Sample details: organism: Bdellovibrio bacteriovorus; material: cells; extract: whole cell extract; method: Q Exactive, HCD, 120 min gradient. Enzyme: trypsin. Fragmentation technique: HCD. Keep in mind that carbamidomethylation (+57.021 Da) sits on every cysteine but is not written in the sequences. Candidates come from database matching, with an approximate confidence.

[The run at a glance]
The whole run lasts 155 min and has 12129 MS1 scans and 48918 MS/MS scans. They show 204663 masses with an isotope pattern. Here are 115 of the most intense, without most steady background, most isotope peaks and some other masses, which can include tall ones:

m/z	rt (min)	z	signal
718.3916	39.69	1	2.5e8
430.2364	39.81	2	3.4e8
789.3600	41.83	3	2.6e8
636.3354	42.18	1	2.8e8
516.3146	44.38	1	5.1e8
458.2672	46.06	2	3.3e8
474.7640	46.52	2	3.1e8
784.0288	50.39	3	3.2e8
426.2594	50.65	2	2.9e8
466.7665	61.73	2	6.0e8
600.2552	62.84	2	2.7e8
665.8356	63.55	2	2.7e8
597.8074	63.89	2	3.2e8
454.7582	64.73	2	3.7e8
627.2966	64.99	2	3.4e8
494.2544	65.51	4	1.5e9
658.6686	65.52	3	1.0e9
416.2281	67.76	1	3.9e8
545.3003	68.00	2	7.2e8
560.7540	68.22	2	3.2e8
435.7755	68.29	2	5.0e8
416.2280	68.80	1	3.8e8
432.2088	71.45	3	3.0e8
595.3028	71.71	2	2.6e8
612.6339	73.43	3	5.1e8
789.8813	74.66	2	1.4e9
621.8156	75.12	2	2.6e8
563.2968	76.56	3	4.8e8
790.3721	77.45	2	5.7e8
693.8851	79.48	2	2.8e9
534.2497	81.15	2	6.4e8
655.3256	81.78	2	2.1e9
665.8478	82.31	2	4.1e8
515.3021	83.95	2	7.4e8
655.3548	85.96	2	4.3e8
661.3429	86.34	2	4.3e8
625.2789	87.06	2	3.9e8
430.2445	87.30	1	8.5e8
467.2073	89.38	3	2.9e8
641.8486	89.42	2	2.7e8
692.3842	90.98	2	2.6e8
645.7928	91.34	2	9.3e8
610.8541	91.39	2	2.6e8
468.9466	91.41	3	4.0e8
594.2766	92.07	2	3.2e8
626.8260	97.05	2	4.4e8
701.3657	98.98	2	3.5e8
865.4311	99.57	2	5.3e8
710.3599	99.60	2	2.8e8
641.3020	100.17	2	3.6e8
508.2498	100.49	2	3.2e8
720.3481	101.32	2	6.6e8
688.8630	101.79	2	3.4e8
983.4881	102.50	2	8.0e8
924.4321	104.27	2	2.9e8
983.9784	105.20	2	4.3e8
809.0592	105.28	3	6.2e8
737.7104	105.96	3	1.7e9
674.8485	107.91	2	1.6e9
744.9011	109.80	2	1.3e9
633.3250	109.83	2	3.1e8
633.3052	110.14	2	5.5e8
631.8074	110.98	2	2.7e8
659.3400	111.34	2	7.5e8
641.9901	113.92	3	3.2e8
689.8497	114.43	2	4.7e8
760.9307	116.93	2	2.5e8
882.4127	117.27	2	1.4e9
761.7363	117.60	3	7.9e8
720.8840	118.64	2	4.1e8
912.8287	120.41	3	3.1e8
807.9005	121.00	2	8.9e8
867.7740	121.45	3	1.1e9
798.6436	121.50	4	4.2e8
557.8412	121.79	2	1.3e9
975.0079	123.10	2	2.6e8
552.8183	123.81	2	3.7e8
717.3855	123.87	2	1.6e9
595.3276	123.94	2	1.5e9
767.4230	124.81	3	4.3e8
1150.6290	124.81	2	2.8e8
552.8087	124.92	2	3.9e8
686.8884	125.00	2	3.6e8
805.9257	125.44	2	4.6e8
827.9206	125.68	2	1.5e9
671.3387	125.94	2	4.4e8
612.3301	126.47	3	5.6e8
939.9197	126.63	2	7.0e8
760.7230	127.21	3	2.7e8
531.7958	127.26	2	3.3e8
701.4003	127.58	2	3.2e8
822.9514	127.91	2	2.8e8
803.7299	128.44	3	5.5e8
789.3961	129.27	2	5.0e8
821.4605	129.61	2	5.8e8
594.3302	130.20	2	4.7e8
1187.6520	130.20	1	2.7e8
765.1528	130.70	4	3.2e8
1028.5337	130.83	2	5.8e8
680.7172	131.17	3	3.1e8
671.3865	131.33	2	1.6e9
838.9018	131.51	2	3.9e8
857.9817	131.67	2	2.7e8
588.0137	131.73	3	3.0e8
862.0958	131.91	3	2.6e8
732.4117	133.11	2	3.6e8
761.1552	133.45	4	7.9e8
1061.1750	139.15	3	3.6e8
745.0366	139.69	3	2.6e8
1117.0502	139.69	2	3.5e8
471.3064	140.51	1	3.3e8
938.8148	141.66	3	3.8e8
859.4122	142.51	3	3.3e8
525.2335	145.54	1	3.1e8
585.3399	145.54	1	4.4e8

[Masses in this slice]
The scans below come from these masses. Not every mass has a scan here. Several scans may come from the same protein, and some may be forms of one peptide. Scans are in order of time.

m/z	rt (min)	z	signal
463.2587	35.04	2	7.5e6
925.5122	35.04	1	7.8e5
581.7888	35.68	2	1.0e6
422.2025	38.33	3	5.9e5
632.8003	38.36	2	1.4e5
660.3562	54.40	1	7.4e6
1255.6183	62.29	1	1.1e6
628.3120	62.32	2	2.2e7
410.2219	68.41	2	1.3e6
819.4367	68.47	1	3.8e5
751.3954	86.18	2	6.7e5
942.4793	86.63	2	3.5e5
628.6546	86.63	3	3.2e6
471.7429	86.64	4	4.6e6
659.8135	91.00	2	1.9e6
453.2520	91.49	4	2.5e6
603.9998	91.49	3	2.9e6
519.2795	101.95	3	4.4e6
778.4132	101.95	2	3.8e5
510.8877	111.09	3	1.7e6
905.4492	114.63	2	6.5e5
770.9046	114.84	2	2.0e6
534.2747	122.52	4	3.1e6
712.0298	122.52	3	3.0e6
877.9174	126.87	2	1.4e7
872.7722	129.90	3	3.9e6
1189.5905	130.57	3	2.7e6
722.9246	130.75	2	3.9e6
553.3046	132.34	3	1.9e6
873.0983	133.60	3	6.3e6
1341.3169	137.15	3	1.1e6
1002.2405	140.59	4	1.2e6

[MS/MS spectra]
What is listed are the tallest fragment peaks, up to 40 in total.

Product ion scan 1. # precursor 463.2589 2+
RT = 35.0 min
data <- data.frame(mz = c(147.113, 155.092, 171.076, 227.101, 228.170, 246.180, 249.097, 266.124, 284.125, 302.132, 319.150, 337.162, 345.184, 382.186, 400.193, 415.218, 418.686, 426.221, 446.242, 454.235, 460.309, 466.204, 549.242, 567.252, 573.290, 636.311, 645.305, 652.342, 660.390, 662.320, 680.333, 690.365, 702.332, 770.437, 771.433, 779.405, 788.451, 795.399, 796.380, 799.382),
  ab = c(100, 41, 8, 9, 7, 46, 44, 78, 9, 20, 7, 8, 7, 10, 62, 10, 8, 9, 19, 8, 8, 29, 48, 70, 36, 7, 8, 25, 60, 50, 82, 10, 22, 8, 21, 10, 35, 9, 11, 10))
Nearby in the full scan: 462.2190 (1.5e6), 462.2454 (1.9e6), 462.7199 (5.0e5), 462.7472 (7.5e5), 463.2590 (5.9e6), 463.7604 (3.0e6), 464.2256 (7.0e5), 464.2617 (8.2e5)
Interpreted peaks: 147.113 y1 +K, 246.180 y2 +V, 460.309 y4 +TL, 660.390 y6 +AE, 788.451 y7 +Q, 266.124 b2 +HQ, 337.162 b3 +A, 466.204 b4 +E, 567.252 b5 +T, 284.125 b5 2+, 680.333 b6 +L, 779.405 b7 +V, 228.170 y2-H2O, 770.437 y7-H2O, 771.433 y7-NH3, 249.097 b2-NH3, 319.150 b3-H2O, 549.242 b5-H2O, 662.320 b6-H2O, 652.342 a6, 302.132 int. AET, 415.218 int. AETL
What it could be:
* HQAETLVK - confident
Source protein: Dihydroflavonol-4-reductase (dfrA, Q6MRE5)

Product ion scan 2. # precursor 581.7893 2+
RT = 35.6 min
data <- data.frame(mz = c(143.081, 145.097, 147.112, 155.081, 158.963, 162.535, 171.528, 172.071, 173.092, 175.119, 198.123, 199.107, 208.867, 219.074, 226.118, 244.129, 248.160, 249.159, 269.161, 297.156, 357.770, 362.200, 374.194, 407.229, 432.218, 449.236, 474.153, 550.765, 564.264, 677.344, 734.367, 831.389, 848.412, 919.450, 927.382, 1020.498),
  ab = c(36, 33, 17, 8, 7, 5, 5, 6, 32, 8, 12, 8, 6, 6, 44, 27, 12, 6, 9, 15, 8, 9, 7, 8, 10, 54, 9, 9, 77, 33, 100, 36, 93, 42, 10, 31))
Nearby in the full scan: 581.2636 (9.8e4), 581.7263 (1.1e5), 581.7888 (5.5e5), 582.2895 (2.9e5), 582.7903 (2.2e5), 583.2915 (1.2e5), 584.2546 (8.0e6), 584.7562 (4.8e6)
Interpreted peaks: 147.112 y1 +K, 248.160 y2 +T, 362.200 y3 +N, 449.236 y4 +S, 564.264 y5 +D, 677.344 y6 +I, 734.367 y7 +G, 848.412 y8 +N, 919.450 y9 +A, 1020.498 y10 +T, 143.081 b2 +AA, 244.129 b3 +T, 831.389 y8-NH3, 226.118 b3-H2O, 297.156 b4-H2O, 145.097 int. AT-CO, 155.081 int. AT-H2O, 172.071 int. NG, 173.092 int. AT
What it could be:
* AATANGIDSNTK - confident
Source protein: Long-chain fatty acid transport protein (fadL, P10384, Escherichia coli)

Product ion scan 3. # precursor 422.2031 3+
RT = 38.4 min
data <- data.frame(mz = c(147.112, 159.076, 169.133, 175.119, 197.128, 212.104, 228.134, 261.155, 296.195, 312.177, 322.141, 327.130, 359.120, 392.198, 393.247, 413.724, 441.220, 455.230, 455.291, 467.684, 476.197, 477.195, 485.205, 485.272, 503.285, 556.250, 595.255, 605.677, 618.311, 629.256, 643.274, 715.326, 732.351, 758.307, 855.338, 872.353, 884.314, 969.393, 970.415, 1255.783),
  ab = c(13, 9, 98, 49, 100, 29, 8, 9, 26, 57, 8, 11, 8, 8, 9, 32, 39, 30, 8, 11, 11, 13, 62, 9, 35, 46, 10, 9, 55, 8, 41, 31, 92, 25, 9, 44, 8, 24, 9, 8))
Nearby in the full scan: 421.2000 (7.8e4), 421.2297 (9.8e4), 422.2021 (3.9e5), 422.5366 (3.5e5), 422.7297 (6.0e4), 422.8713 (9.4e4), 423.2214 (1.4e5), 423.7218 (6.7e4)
Interpreted peaks: 175.119 y1 +R, 312.177 y2 +H, 441.220 y3 +E, 556.250 y4 +D, 643.274 y5 +S, 322.141 y5 2+, 758.307 y6 +D, 872.353 y7 +N, 969.393 y8 +P, 485.205 y8 2+, 197.128 b2 +PV, 296.195 b3 +V, 393.247 b4 +P, 476.197 y8-H2O 2+, 169.133 a2, 212.104 int. PN, 327.130 int. PND
What it could be:
* PVVPNDSDEHR - confident
Source protein: Motility protein B (motB, Q6URI0)

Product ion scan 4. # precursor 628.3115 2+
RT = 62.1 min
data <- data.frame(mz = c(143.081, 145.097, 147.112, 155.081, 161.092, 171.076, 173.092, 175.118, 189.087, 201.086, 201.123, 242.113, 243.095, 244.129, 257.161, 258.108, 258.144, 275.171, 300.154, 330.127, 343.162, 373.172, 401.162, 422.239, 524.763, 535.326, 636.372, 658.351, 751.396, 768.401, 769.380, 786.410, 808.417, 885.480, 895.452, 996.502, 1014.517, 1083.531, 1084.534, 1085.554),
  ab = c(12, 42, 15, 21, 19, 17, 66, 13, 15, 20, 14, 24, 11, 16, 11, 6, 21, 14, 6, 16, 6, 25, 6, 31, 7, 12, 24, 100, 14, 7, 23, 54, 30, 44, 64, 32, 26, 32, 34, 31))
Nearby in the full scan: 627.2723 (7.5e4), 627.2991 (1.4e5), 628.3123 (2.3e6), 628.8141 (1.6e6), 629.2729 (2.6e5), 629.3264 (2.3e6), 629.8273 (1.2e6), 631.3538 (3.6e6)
Interpreted peaks: 147.112 y1 +K, 275.171 y2 +Q, 422.239 y3 +F, 535.326 y4 +L, 636.372 y5 +T, 751.396 y6 +D, 808.417 y7 +G, 895.452 y8 +S, 996.502 y9 +T, 1083.531 y10 +S, 173.092 b2 +AT, 257.161 y2-H2O, 258.144 y2-NH3, 155.081 b2-H2O, 242.113 b3-H2O, 343.162 b4-H2O, 145.097 a2, 161.092 int. TS-CO, 171.076 int. TS-H2O, 189.087 int. TS, 1084.534 y10 isotope
What it could be:
* ATSTSGDTLFQK - confident
Source protein: Long-chain fatty acid transport protein (fadL, P10384, Escherichia coli)

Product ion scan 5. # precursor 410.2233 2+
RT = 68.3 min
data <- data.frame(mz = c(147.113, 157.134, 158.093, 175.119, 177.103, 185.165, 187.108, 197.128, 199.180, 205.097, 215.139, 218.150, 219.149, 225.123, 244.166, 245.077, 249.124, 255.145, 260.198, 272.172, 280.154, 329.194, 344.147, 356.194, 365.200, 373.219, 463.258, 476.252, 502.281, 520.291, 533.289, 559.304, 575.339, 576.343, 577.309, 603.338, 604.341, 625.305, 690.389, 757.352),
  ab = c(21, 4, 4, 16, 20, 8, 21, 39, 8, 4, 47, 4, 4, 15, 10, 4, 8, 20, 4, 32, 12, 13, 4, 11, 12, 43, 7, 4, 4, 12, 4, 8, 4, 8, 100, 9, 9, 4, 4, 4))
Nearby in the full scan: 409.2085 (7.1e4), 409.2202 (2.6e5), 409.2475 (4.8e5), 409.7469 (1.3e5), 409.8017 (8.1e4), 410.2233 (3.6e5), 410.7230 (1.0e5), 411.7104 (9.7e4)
Interpreted peaks: 175.119 y1 +R, 272.172 y2 +P, 373.219 y3 +T, 520.291 y4 +F, 577.309 y5 +G, 690.389 y6 +L, 158.093 y1-NH3, 255.145 y2-NH3, 356.194 y3-NH3, 502.281 y4-H2O, 559.304 y5-H2O, 280.154 y5-H2O 2+, 225.123 b2-H2O, 215.139 a2, 177.103 int. GF-CO, 205.097 int. GF, 249.124 int. FT
What it could be:
* ELGFTPR - confident
Source protein: Dihydroflavonol-4-reductase (dfrA, Q6MRE5)

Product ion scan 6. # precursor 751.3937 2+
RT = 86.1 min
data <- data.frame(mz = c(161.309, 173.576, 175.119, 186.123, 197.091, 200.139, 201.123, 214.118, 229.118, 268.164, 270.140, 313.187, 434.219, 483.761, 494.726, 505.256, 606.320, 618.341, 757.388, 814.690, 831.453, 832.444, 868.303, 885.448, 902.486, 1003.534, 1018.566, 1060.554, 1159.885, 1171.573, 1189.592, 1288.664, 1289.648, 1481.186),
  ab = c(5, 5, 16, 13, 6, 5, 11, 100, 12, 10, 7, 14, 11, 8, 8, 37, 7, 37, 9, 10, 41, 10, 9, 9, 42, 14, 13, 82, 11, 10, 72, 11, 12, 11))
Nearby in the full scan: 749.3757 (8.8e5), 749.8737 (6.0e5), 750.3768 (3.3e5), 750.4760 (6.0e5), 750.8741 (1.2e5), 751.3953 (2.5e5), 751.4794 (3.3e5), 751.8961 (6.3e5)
Interpreted peaks: 175.119 y1 +R, 434.219 y3 +VC, 505.256 y4 +A, 618.341 y5 +I, 831.453 y7 +NV, 902.486 y8 +A, 1003.534 y9 +T, 1060.554 y10 +G, 1189.592 y11 +E, 1288.664 y12 +V, 214.118 b2 +VN, 313.187 b3 +V, 197.091 b2-NH3, 186.123 a2, 201.123 int. VE-CO, 229.118 int. VE
What it could be:
* VNVEGTANVIAVCR - confident
Source protein: Dihydroflavonol-4-reductase (dfrA, Q6MRE5)

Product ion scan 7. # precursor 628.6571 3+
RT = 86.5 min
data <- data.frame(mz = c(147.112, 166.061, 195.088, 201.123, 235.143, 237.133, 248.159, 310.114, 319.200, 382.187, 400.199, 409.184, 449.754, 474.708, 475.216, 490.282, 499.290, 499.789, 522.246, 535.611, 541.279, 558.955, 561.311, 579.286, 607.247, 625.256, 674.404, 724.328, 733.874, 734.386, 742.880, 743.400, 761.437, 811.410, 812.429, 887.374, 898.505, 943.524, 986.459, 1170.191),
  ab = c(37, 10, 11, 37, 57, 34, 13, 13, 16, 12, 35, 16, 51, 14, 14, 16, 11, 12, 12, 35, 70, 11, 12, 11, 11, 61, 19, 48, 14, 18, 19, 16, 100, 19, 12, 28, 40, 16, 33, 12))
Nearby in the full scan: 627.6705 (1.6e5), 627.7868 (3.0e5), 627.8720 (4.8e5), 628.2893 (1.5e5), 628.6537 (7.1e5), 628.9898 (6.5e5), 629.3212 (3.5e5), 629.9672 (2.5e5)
Interpreted peaks: 147.112 y1 +K, 248.159 y2 +T, 319.200 y3 +A, 674.404 y6 +LLE, 761.437 y7 +S, 898.505 y8 +H, 449.754 y8 2+, 499.290 y9 2+ +V, 742.880 y14 2+, 811.410 y15 2+ +H, 541.279 y15 3+, 400.199 b3 +YVH, 887.374 b8, 986.459 b9 +V, 490.282 y9-H2O 2+, 733.874 y14-H2O 2+, 382.187 b3-H2O, 235.143 a2, 195.088 int. HG, 201.123 int. VT, 237.133 int. VH, 310.114 int. HGD, 409.184 int. VHGD, 499.789 y9 2+ isotope
What it could be:
* YVHGDVTDVHSLLEATK - confident
Source protein: Dihydroflavonol-4-reductase (dfrA, Q6MRE5)

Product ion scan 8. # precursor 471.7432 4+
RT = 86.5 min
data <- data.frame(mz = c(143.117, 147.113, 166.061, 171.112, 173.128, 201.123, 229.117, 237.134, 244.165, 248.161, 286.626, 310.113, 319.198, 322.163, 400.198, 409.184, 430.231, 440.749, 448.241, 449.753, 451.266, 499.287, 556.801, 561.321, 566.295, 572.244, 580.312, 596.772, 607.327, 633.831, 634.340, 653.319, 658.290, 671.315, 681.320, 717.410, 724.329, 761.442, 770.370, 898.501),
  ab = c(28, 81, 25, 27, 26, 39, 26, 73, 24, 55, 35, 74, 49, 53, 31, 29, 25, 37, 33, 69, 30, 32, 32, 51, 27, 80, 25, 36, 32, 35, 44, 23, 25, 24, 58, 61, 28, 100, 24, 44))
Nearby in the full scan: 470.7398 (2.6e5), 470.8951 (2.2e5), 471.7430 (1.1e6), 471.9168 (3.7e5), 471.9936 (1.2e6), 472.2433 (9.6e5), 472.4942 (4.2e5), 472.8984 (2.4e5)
Same neutral mass as scan 7, in a different charge state and at about the same time. The peaks in common include scan 7's b3, y1, y2, y3, y7, y8, y8 2+ and y9 2+.
Interpreted peaks: 147.113 y1 +K, 248.161 y2 +T, 319.198 y3 +A, 448.241 y4 +E, 561.321 y5 +L, 761.442 y7 +SL, 898.501 y8 +H, 449.753 y8 2+, 499.287 y9 2+ +V, 556.801 y10 2+ +D, 607.327 y11 2+ +T, 400.198 b3 +YVH, 229.117 b4 2+ +G, 572.244 b5 +D, 286.626 b5 2+, 671.315 b6 +V, 430.231 y4-H2O, 440.749 y8-H2O 2+, 596.772 b11-H2O 2+, 653.319 b12-H2O 2+, 173.128 int. VT-CO, 201.123 int. VT, 237.134 int. VH, 310.113 int. HGD, 409.184 int. VHGD, 451.266 int. HSLL
What it could be:
* YVHGDVTDVHSLLEATK - confident
Source protein: Dihydroflavonol-4-reductase (dfrA, Q6MRE5)

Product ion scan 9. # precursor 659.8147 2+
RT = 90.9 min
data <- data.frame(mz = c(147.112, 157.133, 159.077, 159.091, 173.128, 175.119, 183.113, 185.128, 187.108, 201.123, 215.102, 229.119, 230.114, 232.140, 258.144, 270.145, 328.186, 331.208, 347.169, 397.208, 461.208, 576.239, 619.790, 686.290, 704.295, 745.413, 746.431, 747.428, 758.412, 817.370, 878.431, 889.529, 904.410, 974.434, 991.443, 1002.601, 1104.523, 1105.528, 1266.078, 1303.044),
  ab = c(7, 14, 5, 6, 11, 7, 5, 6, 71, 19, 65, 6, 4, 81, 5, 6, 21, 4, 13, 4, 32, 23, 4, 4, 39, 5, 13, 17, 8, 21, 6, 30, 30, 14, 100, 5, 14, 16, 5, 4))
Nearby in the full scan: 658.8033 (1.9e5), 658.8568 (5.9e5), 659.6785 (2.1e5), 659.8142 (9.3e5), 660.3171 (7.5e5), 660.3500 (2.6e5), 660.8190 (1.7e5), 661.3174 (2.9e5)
Interpreted peaks: none made
What it could be: unidentified

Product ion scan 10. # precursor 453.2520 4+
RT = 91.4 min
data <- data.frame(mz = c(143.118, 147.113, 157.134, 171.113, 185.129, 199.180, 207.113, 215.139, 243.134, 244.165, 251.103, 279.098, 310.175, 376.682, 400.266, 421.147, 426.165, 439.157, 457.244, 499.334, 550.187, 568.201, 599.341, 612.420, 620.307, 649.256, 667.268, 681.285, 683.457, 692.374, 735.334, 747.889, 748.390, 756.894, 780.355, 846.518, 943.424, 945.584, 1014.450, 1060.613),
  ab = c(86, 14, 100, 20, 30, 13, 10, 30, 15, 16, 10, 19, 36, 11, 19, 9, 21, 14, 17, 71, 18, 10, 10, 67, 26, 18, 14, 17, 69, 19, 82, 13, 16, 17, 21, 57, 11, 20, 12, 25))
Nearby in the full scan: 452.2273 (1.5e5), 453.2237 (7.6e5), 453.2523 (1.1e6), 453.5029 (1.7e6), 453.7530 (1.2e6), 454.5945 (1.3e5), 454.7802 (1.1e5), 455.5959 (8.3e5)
Interpreted peaks: 147.113 y1 +K, 244.165 y2 +P, 400.266 y3 +R, 499.334 y4 +V, 612.420 y5 +L, 683.457 y6 +A, 846.518 y7 +Y, 945.584 y8 +V, 1060.613 y9 +D, 599.341 y10 2+ +H, 692.374 y12 2+ +EG, 756.894 y13 2+ +E, 185.129 b2 +AL, 747.889 y13-H2O 2+, 157.134 a2, 215.139 int. LE-CO, 243.134 int. LE, 439.157 int. EGHD, 748.390 y13-H2O 2+ isotope
What it could be:
* ALLEEGHDVYALVRPK - confident
Source protein: Dihydroflavonol-4-reductase (dfrA, Q6MRE5)

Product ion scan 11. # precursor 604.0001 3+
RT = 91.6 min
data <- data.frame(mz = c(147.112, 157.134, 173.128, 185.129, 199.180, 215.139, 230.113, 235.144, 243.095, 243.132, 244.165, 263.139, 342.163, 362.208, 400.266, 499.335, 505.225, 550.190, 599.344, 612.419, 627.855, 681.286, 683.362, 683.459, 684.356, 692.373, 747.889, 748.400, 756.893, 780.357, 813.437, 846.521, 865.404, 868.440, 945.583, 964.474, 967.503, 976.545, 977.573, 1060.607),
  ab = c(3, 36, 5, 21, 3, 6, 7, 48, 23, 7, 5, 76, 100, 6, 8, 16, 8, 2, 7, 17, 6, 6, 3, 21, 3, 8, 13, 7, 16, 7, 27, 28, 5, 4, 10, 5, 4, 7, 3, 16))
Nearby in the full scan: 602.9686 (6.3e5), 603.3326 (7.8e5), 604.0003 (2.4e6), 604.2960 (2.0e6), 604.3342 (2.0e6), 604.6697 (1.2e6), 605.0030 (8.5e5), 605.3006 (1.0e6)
Same neutral mass as scan 10, at another charge and at about the same time. The peaks in common include scan 10's y5, y6, y7, y8, y9, y10 2+, y12 2+ and y13 2+.
Interpreted peaks: 147.112 y1 +K, 244.165 y2 +P, 400.266 y3 +R, 499.335 y4 +V, 612.419 y5 +L, 683.459 y6 +A, 846.521 y7 +Y, 945.583 y8 +V, 1060.607 y9 +D, 599.344 y10 2+ +H, 627.855 y11 2+ +G, 692.373 y12 2+ +E, 756.893 y13 2+ +E, 813.437 y14 2+ +L, 185.129 b2 +AL, 865.404 b8, 964.474 b9 +V, 683.362 y12-H2O 2+, 747.889 y13-H2O 2+, 157.134 a2, 215.139 int. LE-CO, 235.144 int. VY-CO, 243.132 int. LE, 263.139 int. VY
What it could be:
* ALLEEGHDVYALVRPK - confident
Source protein: Dihydroflavonol-4-reductase (dfrA, Q6MRE5)

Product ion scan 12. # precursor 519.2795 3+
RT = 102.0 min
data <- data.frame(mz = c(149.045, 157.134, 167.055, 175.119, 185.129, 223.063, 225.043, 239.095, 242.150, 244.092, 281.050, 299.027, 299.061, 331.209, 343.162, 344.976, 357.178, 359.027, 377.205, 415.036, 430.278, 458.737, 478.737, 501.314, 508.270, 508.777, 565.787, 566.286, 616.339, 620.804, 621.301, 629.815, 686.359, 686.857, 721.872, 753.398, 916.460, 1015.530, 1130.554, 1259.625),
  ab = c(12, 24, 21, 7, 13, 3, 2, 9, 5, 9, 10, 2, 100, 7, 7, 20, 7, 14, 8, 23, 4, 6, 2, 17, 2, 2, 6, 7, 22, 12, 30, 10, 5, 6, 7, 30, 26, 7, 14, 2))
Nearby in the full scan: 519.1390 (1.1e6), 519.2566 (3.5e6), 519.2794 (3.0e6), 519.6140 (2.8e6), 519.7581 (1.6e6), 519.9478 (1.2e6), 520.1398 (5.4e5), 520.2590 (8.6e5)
Interpreted peaks: 175.119 y1 +R, 331.209 y3 +GV, 430.278 y4 +V, 501.314 y5 +A, 616.339 y6 +D, 753.398 y7 +H, 377.205 y7 2+, 916.460 y8 +Y, 458.737 y8 2+, 1015.530 y9 +V, 508.270 y9 2+, 1130.554 y10 +D, 565.787 y10 2+, 629.815 y11 2+ +Q, 686.359 y12 2+ +I, 721.872 y13 2+ +A, 185.129 b2 +LA, 620.804 y11-H2O 2+, 621.301 y11-NH3 2+, 157.134 a2, 242.150 int. IQ, 244.092 int. QD, 343.162 int. QDV, 357.178 int. IQD, 566.286 y10 2+ isotope, 686.857 y12 2+ isotope
What it could be:
* LAIQDVYHDAVGVR - confident
Source protein: Motility protein B (motB, Q6URI0)

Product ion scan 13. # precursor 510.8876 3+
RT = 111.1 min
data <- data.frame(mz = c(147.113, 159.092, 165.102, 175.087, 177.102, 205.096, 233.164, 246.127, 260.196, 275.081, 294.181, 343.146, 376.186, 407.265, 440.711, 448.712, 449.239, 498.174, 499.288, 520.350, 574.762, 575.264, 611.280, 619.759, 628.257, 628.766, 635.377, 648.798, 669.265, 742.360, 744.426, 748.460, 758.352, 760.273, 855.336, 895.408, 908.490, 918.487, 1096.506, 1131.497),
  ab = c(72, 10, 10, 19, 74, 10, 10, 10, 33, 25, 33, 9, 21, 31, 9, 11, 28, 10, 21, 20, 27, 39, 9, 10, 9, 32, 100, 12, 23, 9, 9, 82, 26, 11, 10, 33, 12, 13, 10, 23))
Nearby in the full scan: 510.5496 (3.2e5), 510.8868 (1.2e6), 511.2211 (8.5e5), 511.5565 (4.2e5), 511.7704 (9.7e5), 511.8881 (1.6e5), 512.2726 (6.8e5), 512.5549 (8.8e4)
Interpreted peaks: none made
What it could be: unknown
A peptide near this m/z would explain some peaks: NCIDLFLK, charge 2, m/z 511.77; its peaks: 147.113 y1, 260.196 y2, 275.081 b2, 407.265 y3, 520.350 y4, 635.377 y5, 748.460 y6, 908.490 y7

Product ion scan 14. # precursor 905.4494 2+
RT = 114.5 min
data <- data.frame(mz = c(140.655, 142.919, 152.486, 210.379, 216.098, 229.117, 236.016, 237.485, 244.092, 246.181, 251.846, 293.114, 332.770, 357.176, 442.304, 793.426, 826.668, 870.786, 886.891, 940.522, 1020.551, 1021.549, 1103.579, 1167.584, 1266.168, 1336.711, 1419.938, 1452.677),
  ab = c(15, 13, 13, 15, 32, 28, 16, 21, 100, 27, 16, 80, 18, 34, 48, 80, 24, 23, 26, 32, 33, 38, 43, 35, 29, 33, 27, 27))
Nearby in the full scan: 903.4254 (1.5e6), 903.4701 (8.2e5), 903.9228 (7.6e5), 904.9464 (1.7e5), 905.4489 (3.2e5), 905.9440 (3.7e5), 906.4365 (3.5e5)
Interpreted peaks: 793.426 y7, 1020.551 y9 +LN, 1167.584 y10 +M[Oxidation], 244.092 b2 +NE, 357.176 b3 +I, 1103.579 y10-CH4SO, 216.098 a2, 1021.549 y9 isotope
What it could be:
* NEIDAVM[Oxidation]LNPSTIYGR as its M+1 isotope - fairly confident
Source protein: Dihydroflavonol-4-reductase (dfrA, Q6MRE5)

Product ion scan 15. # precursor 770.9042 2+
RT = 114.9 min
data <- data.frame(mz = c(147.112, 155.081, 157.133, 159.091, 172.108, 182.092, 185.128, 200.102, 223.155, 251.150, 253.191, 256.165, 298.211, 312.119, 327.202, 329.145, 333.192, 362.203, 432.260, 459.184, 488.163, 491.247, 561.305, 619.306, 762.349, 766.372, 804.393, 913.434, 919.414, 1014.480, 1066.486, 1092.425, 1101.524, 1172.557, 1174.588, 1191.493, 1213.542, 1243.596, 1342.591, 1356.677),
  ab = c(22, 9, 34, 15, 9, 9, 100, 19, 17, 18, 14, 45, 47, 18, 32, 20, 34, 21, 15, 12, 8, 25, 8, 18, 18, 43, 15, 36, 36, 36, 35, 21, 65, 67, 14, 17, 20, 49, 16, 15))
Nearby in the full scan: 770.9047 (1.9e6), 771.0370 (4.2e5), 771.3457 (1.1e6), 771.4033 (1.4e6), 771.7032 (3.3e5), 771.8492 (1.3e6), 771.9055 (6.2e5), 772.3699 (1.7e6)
Interpreted peaks: 147.112 y1 +K, 362.203 y4 +GSA, 491.247 y5 +E, 619.306 y6 +Q, 766.372 y7 +F, 913.434 y8 +F, 1014.480 y9 +T, 1101.524 y10 +S, 1172.557 y11 +A, 1243.596 y12 +A, 1356.677 y13 +L, 185.128 b2 +IA, 298.211 b3 +L, 157.133 a2, 256.165 int. ALA, 327.202 int. ALAA
What it could be:
* IALAASTFFQEGSAK - confident
Source protein: Motility protein B (motB, Q6URI0)
Looks chimeric with: QAEFFDNEEVWK, charge 2, m/z 771.35; its peaks: 200.102 b2, 329.145 b3, 333.192 y2, 432.260 y3, 561.305 y4, 804.393 y6, 919.414 y7, 1066.486 y8, 1342.591 y10

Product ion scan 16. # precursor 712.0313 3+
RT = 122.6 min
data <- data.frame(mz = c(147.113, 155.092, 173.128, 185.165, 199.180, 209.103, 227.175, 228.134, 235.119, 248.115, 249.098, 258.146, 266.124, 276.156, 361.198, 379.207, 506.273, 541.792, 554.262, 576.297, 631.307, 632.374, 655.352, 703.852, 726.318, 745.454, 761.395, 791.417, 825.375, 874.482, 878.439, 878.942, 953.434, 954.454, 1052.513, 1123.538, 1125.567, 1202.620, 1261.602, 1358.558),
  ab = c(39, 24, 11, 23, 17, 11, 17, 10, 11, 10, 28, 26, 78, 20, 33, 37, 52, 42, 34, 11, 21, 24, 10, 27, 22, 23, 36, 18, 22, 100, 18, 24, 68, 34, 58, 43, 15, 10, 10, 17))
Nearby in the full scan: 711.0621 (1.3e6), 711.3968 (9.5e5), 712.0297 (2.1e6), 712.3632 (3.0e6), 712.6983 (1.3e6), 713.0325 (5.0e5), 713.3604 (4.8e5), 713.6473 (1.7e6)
Interpreted peaks: 147.113 y1 +K, 276.156 y2 +E, 554.262 y4 +FM, 726.318 y6 +GD, 825.375 y7 +V, 953.434 y9 +GA, 1052.513 y10 +V, 1123.538 y11 +A, 878.439 y17 2+, 266.124 b2 +HQ, 379.207 b3 +L, 761.395 b7, 874.482 b8 +L, 506.273 b9 2+ +H, 541.792 b10 2+ +A, 655.352 b13 2+ +VGA, 258.146 y2-H2O, 248.115 b2-H2O, 249.098 b2-NH3, 361.198 b3-H2O, 199.180 int. LL-CO, 209.103 int. HA, 227.175 int. LL, 228.134 int. AVG, 878.942 y17 2+ isotope
What it could be:
* HQLPDGLLHAVGAVGDFMEK - confident
Source protein: Dihydroflavonol-4-reductase (dfrA, Q6MRE5)

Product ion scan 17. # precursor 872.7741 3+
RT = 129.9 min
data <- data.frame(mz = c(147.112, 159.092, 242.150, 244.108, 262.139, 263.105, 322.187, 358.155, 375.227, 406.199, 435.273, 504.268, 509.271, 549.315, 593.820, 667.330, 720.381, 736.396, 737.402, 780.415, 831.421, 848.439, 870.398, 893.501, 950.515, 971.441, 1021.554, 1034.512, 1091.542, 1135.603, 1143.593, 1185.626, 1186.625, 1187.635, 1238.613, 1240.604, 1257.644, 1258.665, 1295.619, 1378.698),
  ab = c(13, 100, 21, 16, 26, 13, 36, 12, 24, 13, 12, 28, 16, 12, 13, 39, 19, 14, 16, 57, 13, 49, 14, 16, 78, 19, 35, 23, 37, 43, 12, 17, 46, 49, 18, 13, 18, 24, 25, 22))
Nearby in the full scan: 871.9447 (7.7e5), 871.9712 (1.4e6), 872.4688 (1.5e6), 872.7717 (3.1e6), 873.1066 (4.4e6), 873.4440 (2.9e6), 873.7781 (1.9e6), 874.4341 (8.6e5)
Interpreted peaks: 147.112 y1 +K, 262.139 y2 +D, 375.227 y3 +L, 504.268 y4 +E, 667.330 y5 +Y, 780.415 y6 +L, 893.501 y7 +I, 950.515 y8 +G, 1021.554 y9 +A, 1135.603 y10 +N, 1378.698 y12 +GW, 322.187 b3 +IAH, 435.273 b4 +L, 549.315 b5 +N, 720.381 b7 +GN, 848.439 b8 +Q, 1034.512 b9 +W, 1091.542 b10 +G, 1238.613 b11 +F, 1295.619 b12 +G, 831.421 b8-NH3, 242.150 int. AGI, 244.108 int. WG, 406.199 int. LYE, 159.092 immonium W
What it could be:
* IAHLNGNQWGFGWNAGILYELDK - confident
Source protein: Long-chain fatty acid transport protein (fadL, P10384, Escherichia coli)

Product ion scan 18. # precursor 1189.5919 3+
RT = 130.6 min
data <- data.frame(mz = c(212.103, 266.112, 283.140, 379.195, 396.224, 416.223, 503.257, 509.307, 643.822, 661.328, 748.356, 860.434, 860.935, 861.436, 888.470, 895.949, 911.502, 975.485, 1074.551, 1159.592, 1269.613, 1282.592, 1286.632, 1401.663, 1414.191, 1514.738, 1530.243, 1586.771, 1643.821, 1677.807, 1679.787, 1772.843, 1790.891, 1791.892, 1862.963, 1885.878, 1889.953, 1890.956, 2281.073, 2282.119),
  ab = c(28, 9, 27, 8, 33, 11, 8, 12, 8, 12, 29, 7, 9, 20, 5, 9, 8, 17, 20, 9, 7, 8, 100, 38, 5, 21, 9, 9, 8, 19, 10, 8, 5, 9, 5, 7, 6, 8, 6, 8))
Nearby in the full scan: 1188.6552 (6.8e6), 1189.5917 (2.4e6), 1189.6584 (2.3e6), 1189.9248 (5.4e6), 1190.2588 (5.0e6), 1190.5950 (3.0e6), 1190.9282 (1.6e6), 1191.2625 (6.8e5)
Interpreted peaks: 416.223 y4, 503.257 y5 +S, 661.328 y7 +GT, 748.356 y8 +S, 861.436 y9 +I, 975.485 y10 +N, 1074.551 y11 +V, 1286.632 y13 +PD, 643.822 y13 2+, 1401.663 y14 +D, 1514.738 y15 +I, 1677.807 y16 +Y, 212.103 b2 +NP, 283.140 b3 +A, 396.224 b4 +L, 509.307 b5 +I, 888.470 b8 +TMF, 1159.592 b10 +DR, 860.434 b16 2+, 1790.891 b17 +A, 895.949 b17 2+, 1889.953 b18 +V, 1269.613 y13-NH3, 266.112 b3-NH3, 379.195 b4-NH3, 860.935 b16 2+ isotope, 1791.892 b17 isotope, 1890.956 b18 isotope
What it could be:
* NPALITMFDRPTFSAGAVYIDPDVNISGTSPSGR - confident
Source protein: Long-chain fatty acid transport protein (fadL, P10384, Escherichia coli)

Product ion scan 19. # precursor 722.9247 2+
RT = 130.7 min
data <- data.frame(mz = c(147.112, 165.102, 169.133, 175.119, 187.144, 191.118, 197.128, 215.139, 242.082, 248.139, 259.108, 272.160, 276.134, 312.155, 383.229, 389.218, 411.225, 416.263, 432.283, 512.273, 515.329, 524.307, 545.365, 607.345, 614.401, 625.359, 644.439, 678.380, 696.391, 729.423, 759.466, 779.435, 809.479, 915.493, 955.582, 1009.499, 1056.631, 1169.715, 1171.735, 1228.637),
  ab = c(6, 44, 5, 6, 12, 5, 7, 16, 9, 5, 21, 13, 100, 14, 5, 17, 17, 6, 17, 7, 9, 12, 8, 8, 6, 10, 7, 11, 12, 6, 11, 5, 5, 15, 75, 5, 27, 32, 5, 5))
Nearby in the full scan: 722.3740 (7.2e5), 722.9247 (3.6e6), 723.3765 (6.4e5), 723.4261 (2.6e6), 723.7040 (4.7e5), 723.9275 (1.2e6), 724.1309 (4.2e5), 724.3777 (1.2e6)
Interpreted peaks: 147.112 y1 +K, 432.283 y4 +TAI, 545.365 y5 +I, 644.439 y6 +V, 759.466 y7 +D, 955.582 y9 +PV, 1056.631 y10 +T, 1169.715 y11 +L, 276.134 b2 +FQ, 389.218 b3 +L, 259.108 b2-NH3, 248.139 a2, 169.133 int. PV-CO, 187.144 int. LT-CO, 197.128 int. PV, 215.139 int. LT, 312.155 int. PVD, 411.225 int. PVDV, 524.307 int. PVDVI, 625.359 int. PVDVIT
What it could be:
* FQLTPVDVITAIK - confident
Source protein: Multidrug efflux pump subunit AcrB (acrB, P31224, Escherichia coli)
Looks chimeric with: AFYGEFLINAQGEDVVAGIR, charge 3, m/z 723.70; its peaks: 175.119 y1, 416.263 y4, 515.329 y5, 614.401 y6, 729.423 y7, 915.493 y9

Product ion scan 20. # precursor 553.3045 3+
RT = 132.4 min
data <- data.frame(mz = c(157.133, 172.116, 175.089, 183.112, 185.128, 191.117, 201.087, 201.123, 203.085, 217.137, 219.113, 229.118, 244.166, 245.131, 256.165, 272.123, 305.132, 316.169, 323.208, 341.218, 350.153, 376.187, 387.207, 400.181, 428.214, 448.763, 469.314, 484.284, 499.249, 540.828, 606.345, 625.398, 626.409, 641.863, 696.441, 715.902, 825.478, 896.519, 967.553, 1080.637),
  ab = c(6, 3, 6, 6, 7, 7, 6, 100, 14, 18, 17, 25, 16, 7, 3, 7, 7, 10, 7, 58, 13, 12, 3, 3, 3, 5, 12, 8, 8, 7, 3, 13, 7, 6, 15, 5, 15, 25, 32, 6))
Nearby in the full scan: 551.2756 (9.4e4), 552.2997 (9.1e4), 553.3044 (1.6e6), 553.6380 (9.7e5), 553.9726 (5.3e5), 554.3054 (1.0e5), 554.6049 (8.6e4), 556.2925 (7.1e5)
Interpreted peaks: 244.166 y2 +PK, 341.218 y3 +P, 469.314 y4 +K, 625.398 y6 +GV, 696.441 y7 +A, 825.478 y8 +E, 896.519 y9 +A, 448.763 y9 2+, 967.553 y10 +A, 484.284 y10 2+, 1080.637 y11 +I, 540.828 y11 2+, 606.345 y12 2+ +M, 641.863 y13 2+ +A, 229.118 b2 +DL, 376.187 b3 +F, 323.208 y3-H2O, 201.123 a2, 157.133 int. IA-CO, 175.089 int. AM-CO, 185.128 int. IA, 191.117 int. FA-CO, 201.087 int. AE, 203.085 int. AM, 217.137 int. MI-CO, 219.113 int. FA, 245.131 int. MI, 256.165 int. IAA, 272.123 int. AAE, 316.169 int. AMI, 350.153 int. FAM, 387.207 int. AMIA
What it could be:
* DLFAMIAAEAGVKPPK - confident
Source protein: Dihydroflavonol-4-reductase (dfrA, Q6MRE5)

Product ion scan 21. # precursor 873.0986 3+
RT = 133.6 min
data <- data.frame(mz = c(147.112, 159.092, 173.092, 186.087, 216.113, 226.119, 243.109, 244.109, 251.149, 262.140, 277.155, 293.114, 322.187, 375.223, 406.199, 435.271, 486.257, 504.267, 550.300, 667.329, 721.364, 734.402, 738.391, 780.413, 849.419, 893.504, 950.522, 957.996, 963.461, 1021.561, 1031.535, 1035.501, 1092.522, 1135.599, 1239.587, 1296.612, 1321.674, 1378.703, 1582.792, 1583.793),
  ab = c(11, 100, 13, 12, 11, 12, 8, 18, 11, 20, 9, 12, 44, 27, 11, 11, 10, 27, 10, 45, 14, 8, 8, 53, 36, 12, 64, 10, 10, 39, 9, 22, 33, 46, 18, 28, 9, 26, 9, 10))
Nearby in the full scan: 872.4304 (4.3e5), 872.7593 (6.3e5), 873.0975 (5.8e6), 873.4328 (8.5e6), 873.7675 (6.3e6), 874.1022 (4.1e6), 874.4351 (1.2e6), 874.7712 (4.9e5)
Compared with scan 17, the neutral mass is about 0.97 Da heavier. The peaks in common include scan 17's y4, y5, y6, y7, y8, y9, y10 and y12. Moved by the same mass: scan 17's b5 to 550.300, b7 to 721.364, b8 to 849.419, b9 to 1035.501, b10 to 1092.522.
Interpreted peaks: 147.112 y1 +K, 262.140 y2 +D, 375.223 y3 +L, 504.267 y4 +E, 667.329 y5 +Y, 780.413 y6 +L, 893.504 y7 +I, 950.522 y8 +G, 1021.561 y9 +A, 1135.599 y10 +N, 1321.674 y11 +W, 1378.703 y12 +G, 1582.792 y14 +GF, 322.187 b3 +IAH, 435.271 b4 +L, 550.300 b5 +N[Deamidated], 721.364 b7 +GN, 849.419 b8 +Q, 1035.501 b9 +W, 1092.522 b10 +G, 1239.587 b11 +F, 1296.612 b12 +G, 486.257 y4-H2O, 186.087 int. NA, 216.113 int. WG-CO, 243.109 int. NQ, 244.109 int. WG, 251.149 int. HL, 277.155 int. LY, 293.114 int. YE, 406.199 int. LYE, 159.092 immonium W, 1583.793 y14 isotope
What it could be:
* IAHLN[Deamidated]GNQWGFGWNAGILYELDK - fairly confident
Source protein: Long-chain fatty acid transport protein (fadL, P10384, Escherichia coli)

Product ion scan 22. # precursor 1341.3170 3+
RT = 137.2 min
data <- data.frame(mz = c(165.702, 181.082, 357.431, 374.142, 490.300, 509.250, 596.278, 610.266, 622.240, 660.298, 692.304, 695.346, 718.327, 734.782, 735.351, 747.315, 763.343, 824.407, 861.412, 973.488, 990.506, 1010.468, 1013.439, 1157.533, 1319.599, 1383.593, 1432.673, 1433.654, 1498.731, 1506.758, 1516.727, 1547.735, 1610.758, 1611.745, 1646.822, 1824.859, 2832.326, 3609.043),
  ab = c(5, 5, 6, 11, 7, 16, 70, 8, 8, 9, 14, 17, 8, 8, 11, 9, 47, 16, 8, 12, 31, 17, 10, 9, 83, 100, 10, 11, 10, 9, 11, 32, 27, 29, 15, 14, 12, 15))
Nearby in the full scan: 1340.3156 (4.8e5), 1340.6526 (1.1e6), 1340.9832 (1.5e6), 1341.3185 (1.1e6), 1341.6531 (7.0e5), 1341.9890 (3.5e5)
Interpreted peaks: 509.250 y4, 596.278 y5 +S, 695.346 y6 +V, 1010.468 y8 +WE, 1383.593 y11 +PEM[Oxidation], 692.304 y11 2+, 1824.859 y15, 610.266 b5, 990.506 b9, 1646.822 b17, 1319.599 y11-CH4SO, 763.343 b7-NH3, 973.488 b9-NH3
What it could be:
* AFNNYGLPIPTATGGATQSGYLTLNLPEM[Oxidation]WEVSGYNR as its M+3 isotope - fairly confident
Source protein: Long-chain fatty acid transport protein (fadL, P10384, Escherichia coli)

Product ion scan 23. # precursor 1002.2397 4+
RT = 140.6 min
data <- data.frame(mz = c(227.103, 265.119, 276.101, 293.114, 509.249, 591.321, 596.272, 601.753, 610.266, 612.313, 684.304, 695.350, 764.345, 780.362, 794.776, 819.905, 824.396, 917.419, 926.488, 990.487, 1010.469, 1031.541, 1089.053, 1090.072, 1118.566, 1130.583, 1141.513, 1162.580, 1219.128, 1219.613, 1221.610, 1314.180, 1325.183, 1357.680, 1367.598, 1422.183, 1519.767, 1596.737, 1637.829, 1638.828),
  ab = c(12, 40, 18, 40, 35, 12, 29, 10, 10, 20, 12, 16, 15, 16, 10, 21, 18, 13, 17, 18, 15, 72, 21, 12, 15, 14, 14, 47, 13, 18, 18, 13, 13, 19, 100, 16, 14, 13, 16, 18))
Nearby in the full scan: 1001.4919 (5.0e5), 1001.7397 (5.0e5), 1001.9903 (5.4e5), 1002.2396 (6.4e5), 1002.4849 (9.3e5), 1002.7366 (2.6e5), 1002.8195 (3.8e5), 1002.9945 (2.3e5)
Interpreted peaks: 509.249 y4, 596.272 y5 +S, 695.350 y6 +V, 824.396 y7 +E, 1010.469 y8 +W, 1141.513 y9 +M, 1367.598 y11 +PE, 684.304 y11 2+, 610.266 b5, 780.362 b7 +GL, 990.487 b9 +PI
What it could be:
* AFNNYGLPIPTATGGATQSGYLTLNLPEMWEVSGYNR as its M+3 isotope - leaning
* AFNNYGLPIPTATGGATQSGYLTLN[Deamidated]LPEMWEVSGYNR as its M+2 isotope - doubtful
Either deamidation, or the instrument picked a heavier isotope.
Source protein: Long-chain fatty acid transport protein (fadL, P10384, Escherichia coli)

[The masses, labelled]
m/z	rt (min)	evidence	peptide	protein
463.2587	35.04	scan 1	HQAETLVK	dfrA
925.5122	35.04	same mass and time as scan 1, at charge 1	HQAETLVK	dfrA
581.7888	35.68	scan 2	AATANGIDSNTK	fadL
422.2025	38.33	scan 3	PVVPNDSDEHR	motB
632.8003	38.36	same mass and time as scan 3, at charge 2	PVVPNDSDEHR	motB
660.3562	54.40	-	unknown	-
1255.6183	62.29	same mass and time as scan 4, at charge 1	ATSTSGDTLFQK	fadL
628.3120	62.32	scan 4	ATSTSGDTLFQK	fadL
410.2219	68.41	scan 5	ELGFTPR	dfrA
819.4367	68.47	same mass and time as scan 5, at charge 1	ELGFTPR	dfrA
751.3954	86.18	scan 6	VNVEGTANVIAVCR	dfrA
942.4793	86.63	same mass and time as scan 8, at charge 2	YVHGDVTDVHSLLEATK	dfrA
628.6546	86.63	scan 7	YVHGDVTDVHSLLEATK	dfrA
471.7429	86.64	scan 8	YVHGDVTDVHSLLEATK	dfrA
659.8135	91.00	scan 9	unknown	-
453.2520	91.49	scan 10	ALLEEGHDVYALVRPK	dfrA
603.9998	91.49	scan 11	ALLEEGHDVYALVRPK	dfrA
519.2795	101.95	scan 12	LAIQDVYHDAVGVR	motB
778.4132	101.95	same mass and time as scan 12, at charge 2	LAIQDVYHDAVGVR	motB
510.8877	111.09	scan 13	unknown	-
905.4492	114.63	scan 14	NEIDAVM[Oxidation]LNPSTIYGR as its M+1 isotope	dfrA
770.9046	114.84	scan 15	IALAASTFFQEGSAK	motB
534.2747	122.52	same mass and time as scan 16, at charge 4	HQLPDGLLHAVGAVGDFMEK	dfrA
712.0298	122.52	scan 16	HQLPDGLLHAVGAVGDFMEK	dfrA
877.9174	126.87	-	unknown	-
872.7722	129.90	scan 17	IAHLNGNQWGFGWNAGILYELDK	fadL
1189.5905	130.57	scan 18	NPALITMFDRPTFSAGAVYIDPDVNISGTSPSGR	fadL
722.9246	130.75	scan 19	FQLTPVDVITAIK	acrB
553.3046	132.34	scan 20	DLFAMIAAEAGVKPPK	dfrA
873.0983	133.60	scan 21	IAHLN[Deamidated]GNQWGFGWNAGILYELDK	fadL
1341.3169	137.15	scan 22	AFNNYGLPIPTATGGATQSGYLTLNLPEM[Oxidation]WEVSGYNR as its M+3 isotope	fadL
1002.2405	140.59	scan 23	AFNNYGLPIPTATGGATQSGYLTLNLPEMWEVSGYNR as its M+3 isotope (uncertain)	fadL

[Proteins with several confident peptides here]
- Scans 1, 5, 6, 7, 8, 10, 11, 14, 16 and 20: 8 peptides of Dihydroflavonol-4-reductase (dfrA, Q6MRE5). These scans cover residues 20-35, 48-64, 89-102, 148-155, 161-176, 239-274 and 303-309 of its 330 residues.
- Scans 2, 4, 17, 18, 21, 22 and 23: 5 peptides of Long-chain fatty acid transport protein (fadL, P10384, Escherichia coli). These scans cover residues 58-91, 210-244, 271-307 and 331-342 of its 446 residues.
- Scans 3, 12 and 15: 3 peptides of Motility protein B (motB, Q6URI0). These scans cover residues 114-142 and 219-229 of its 248 residues.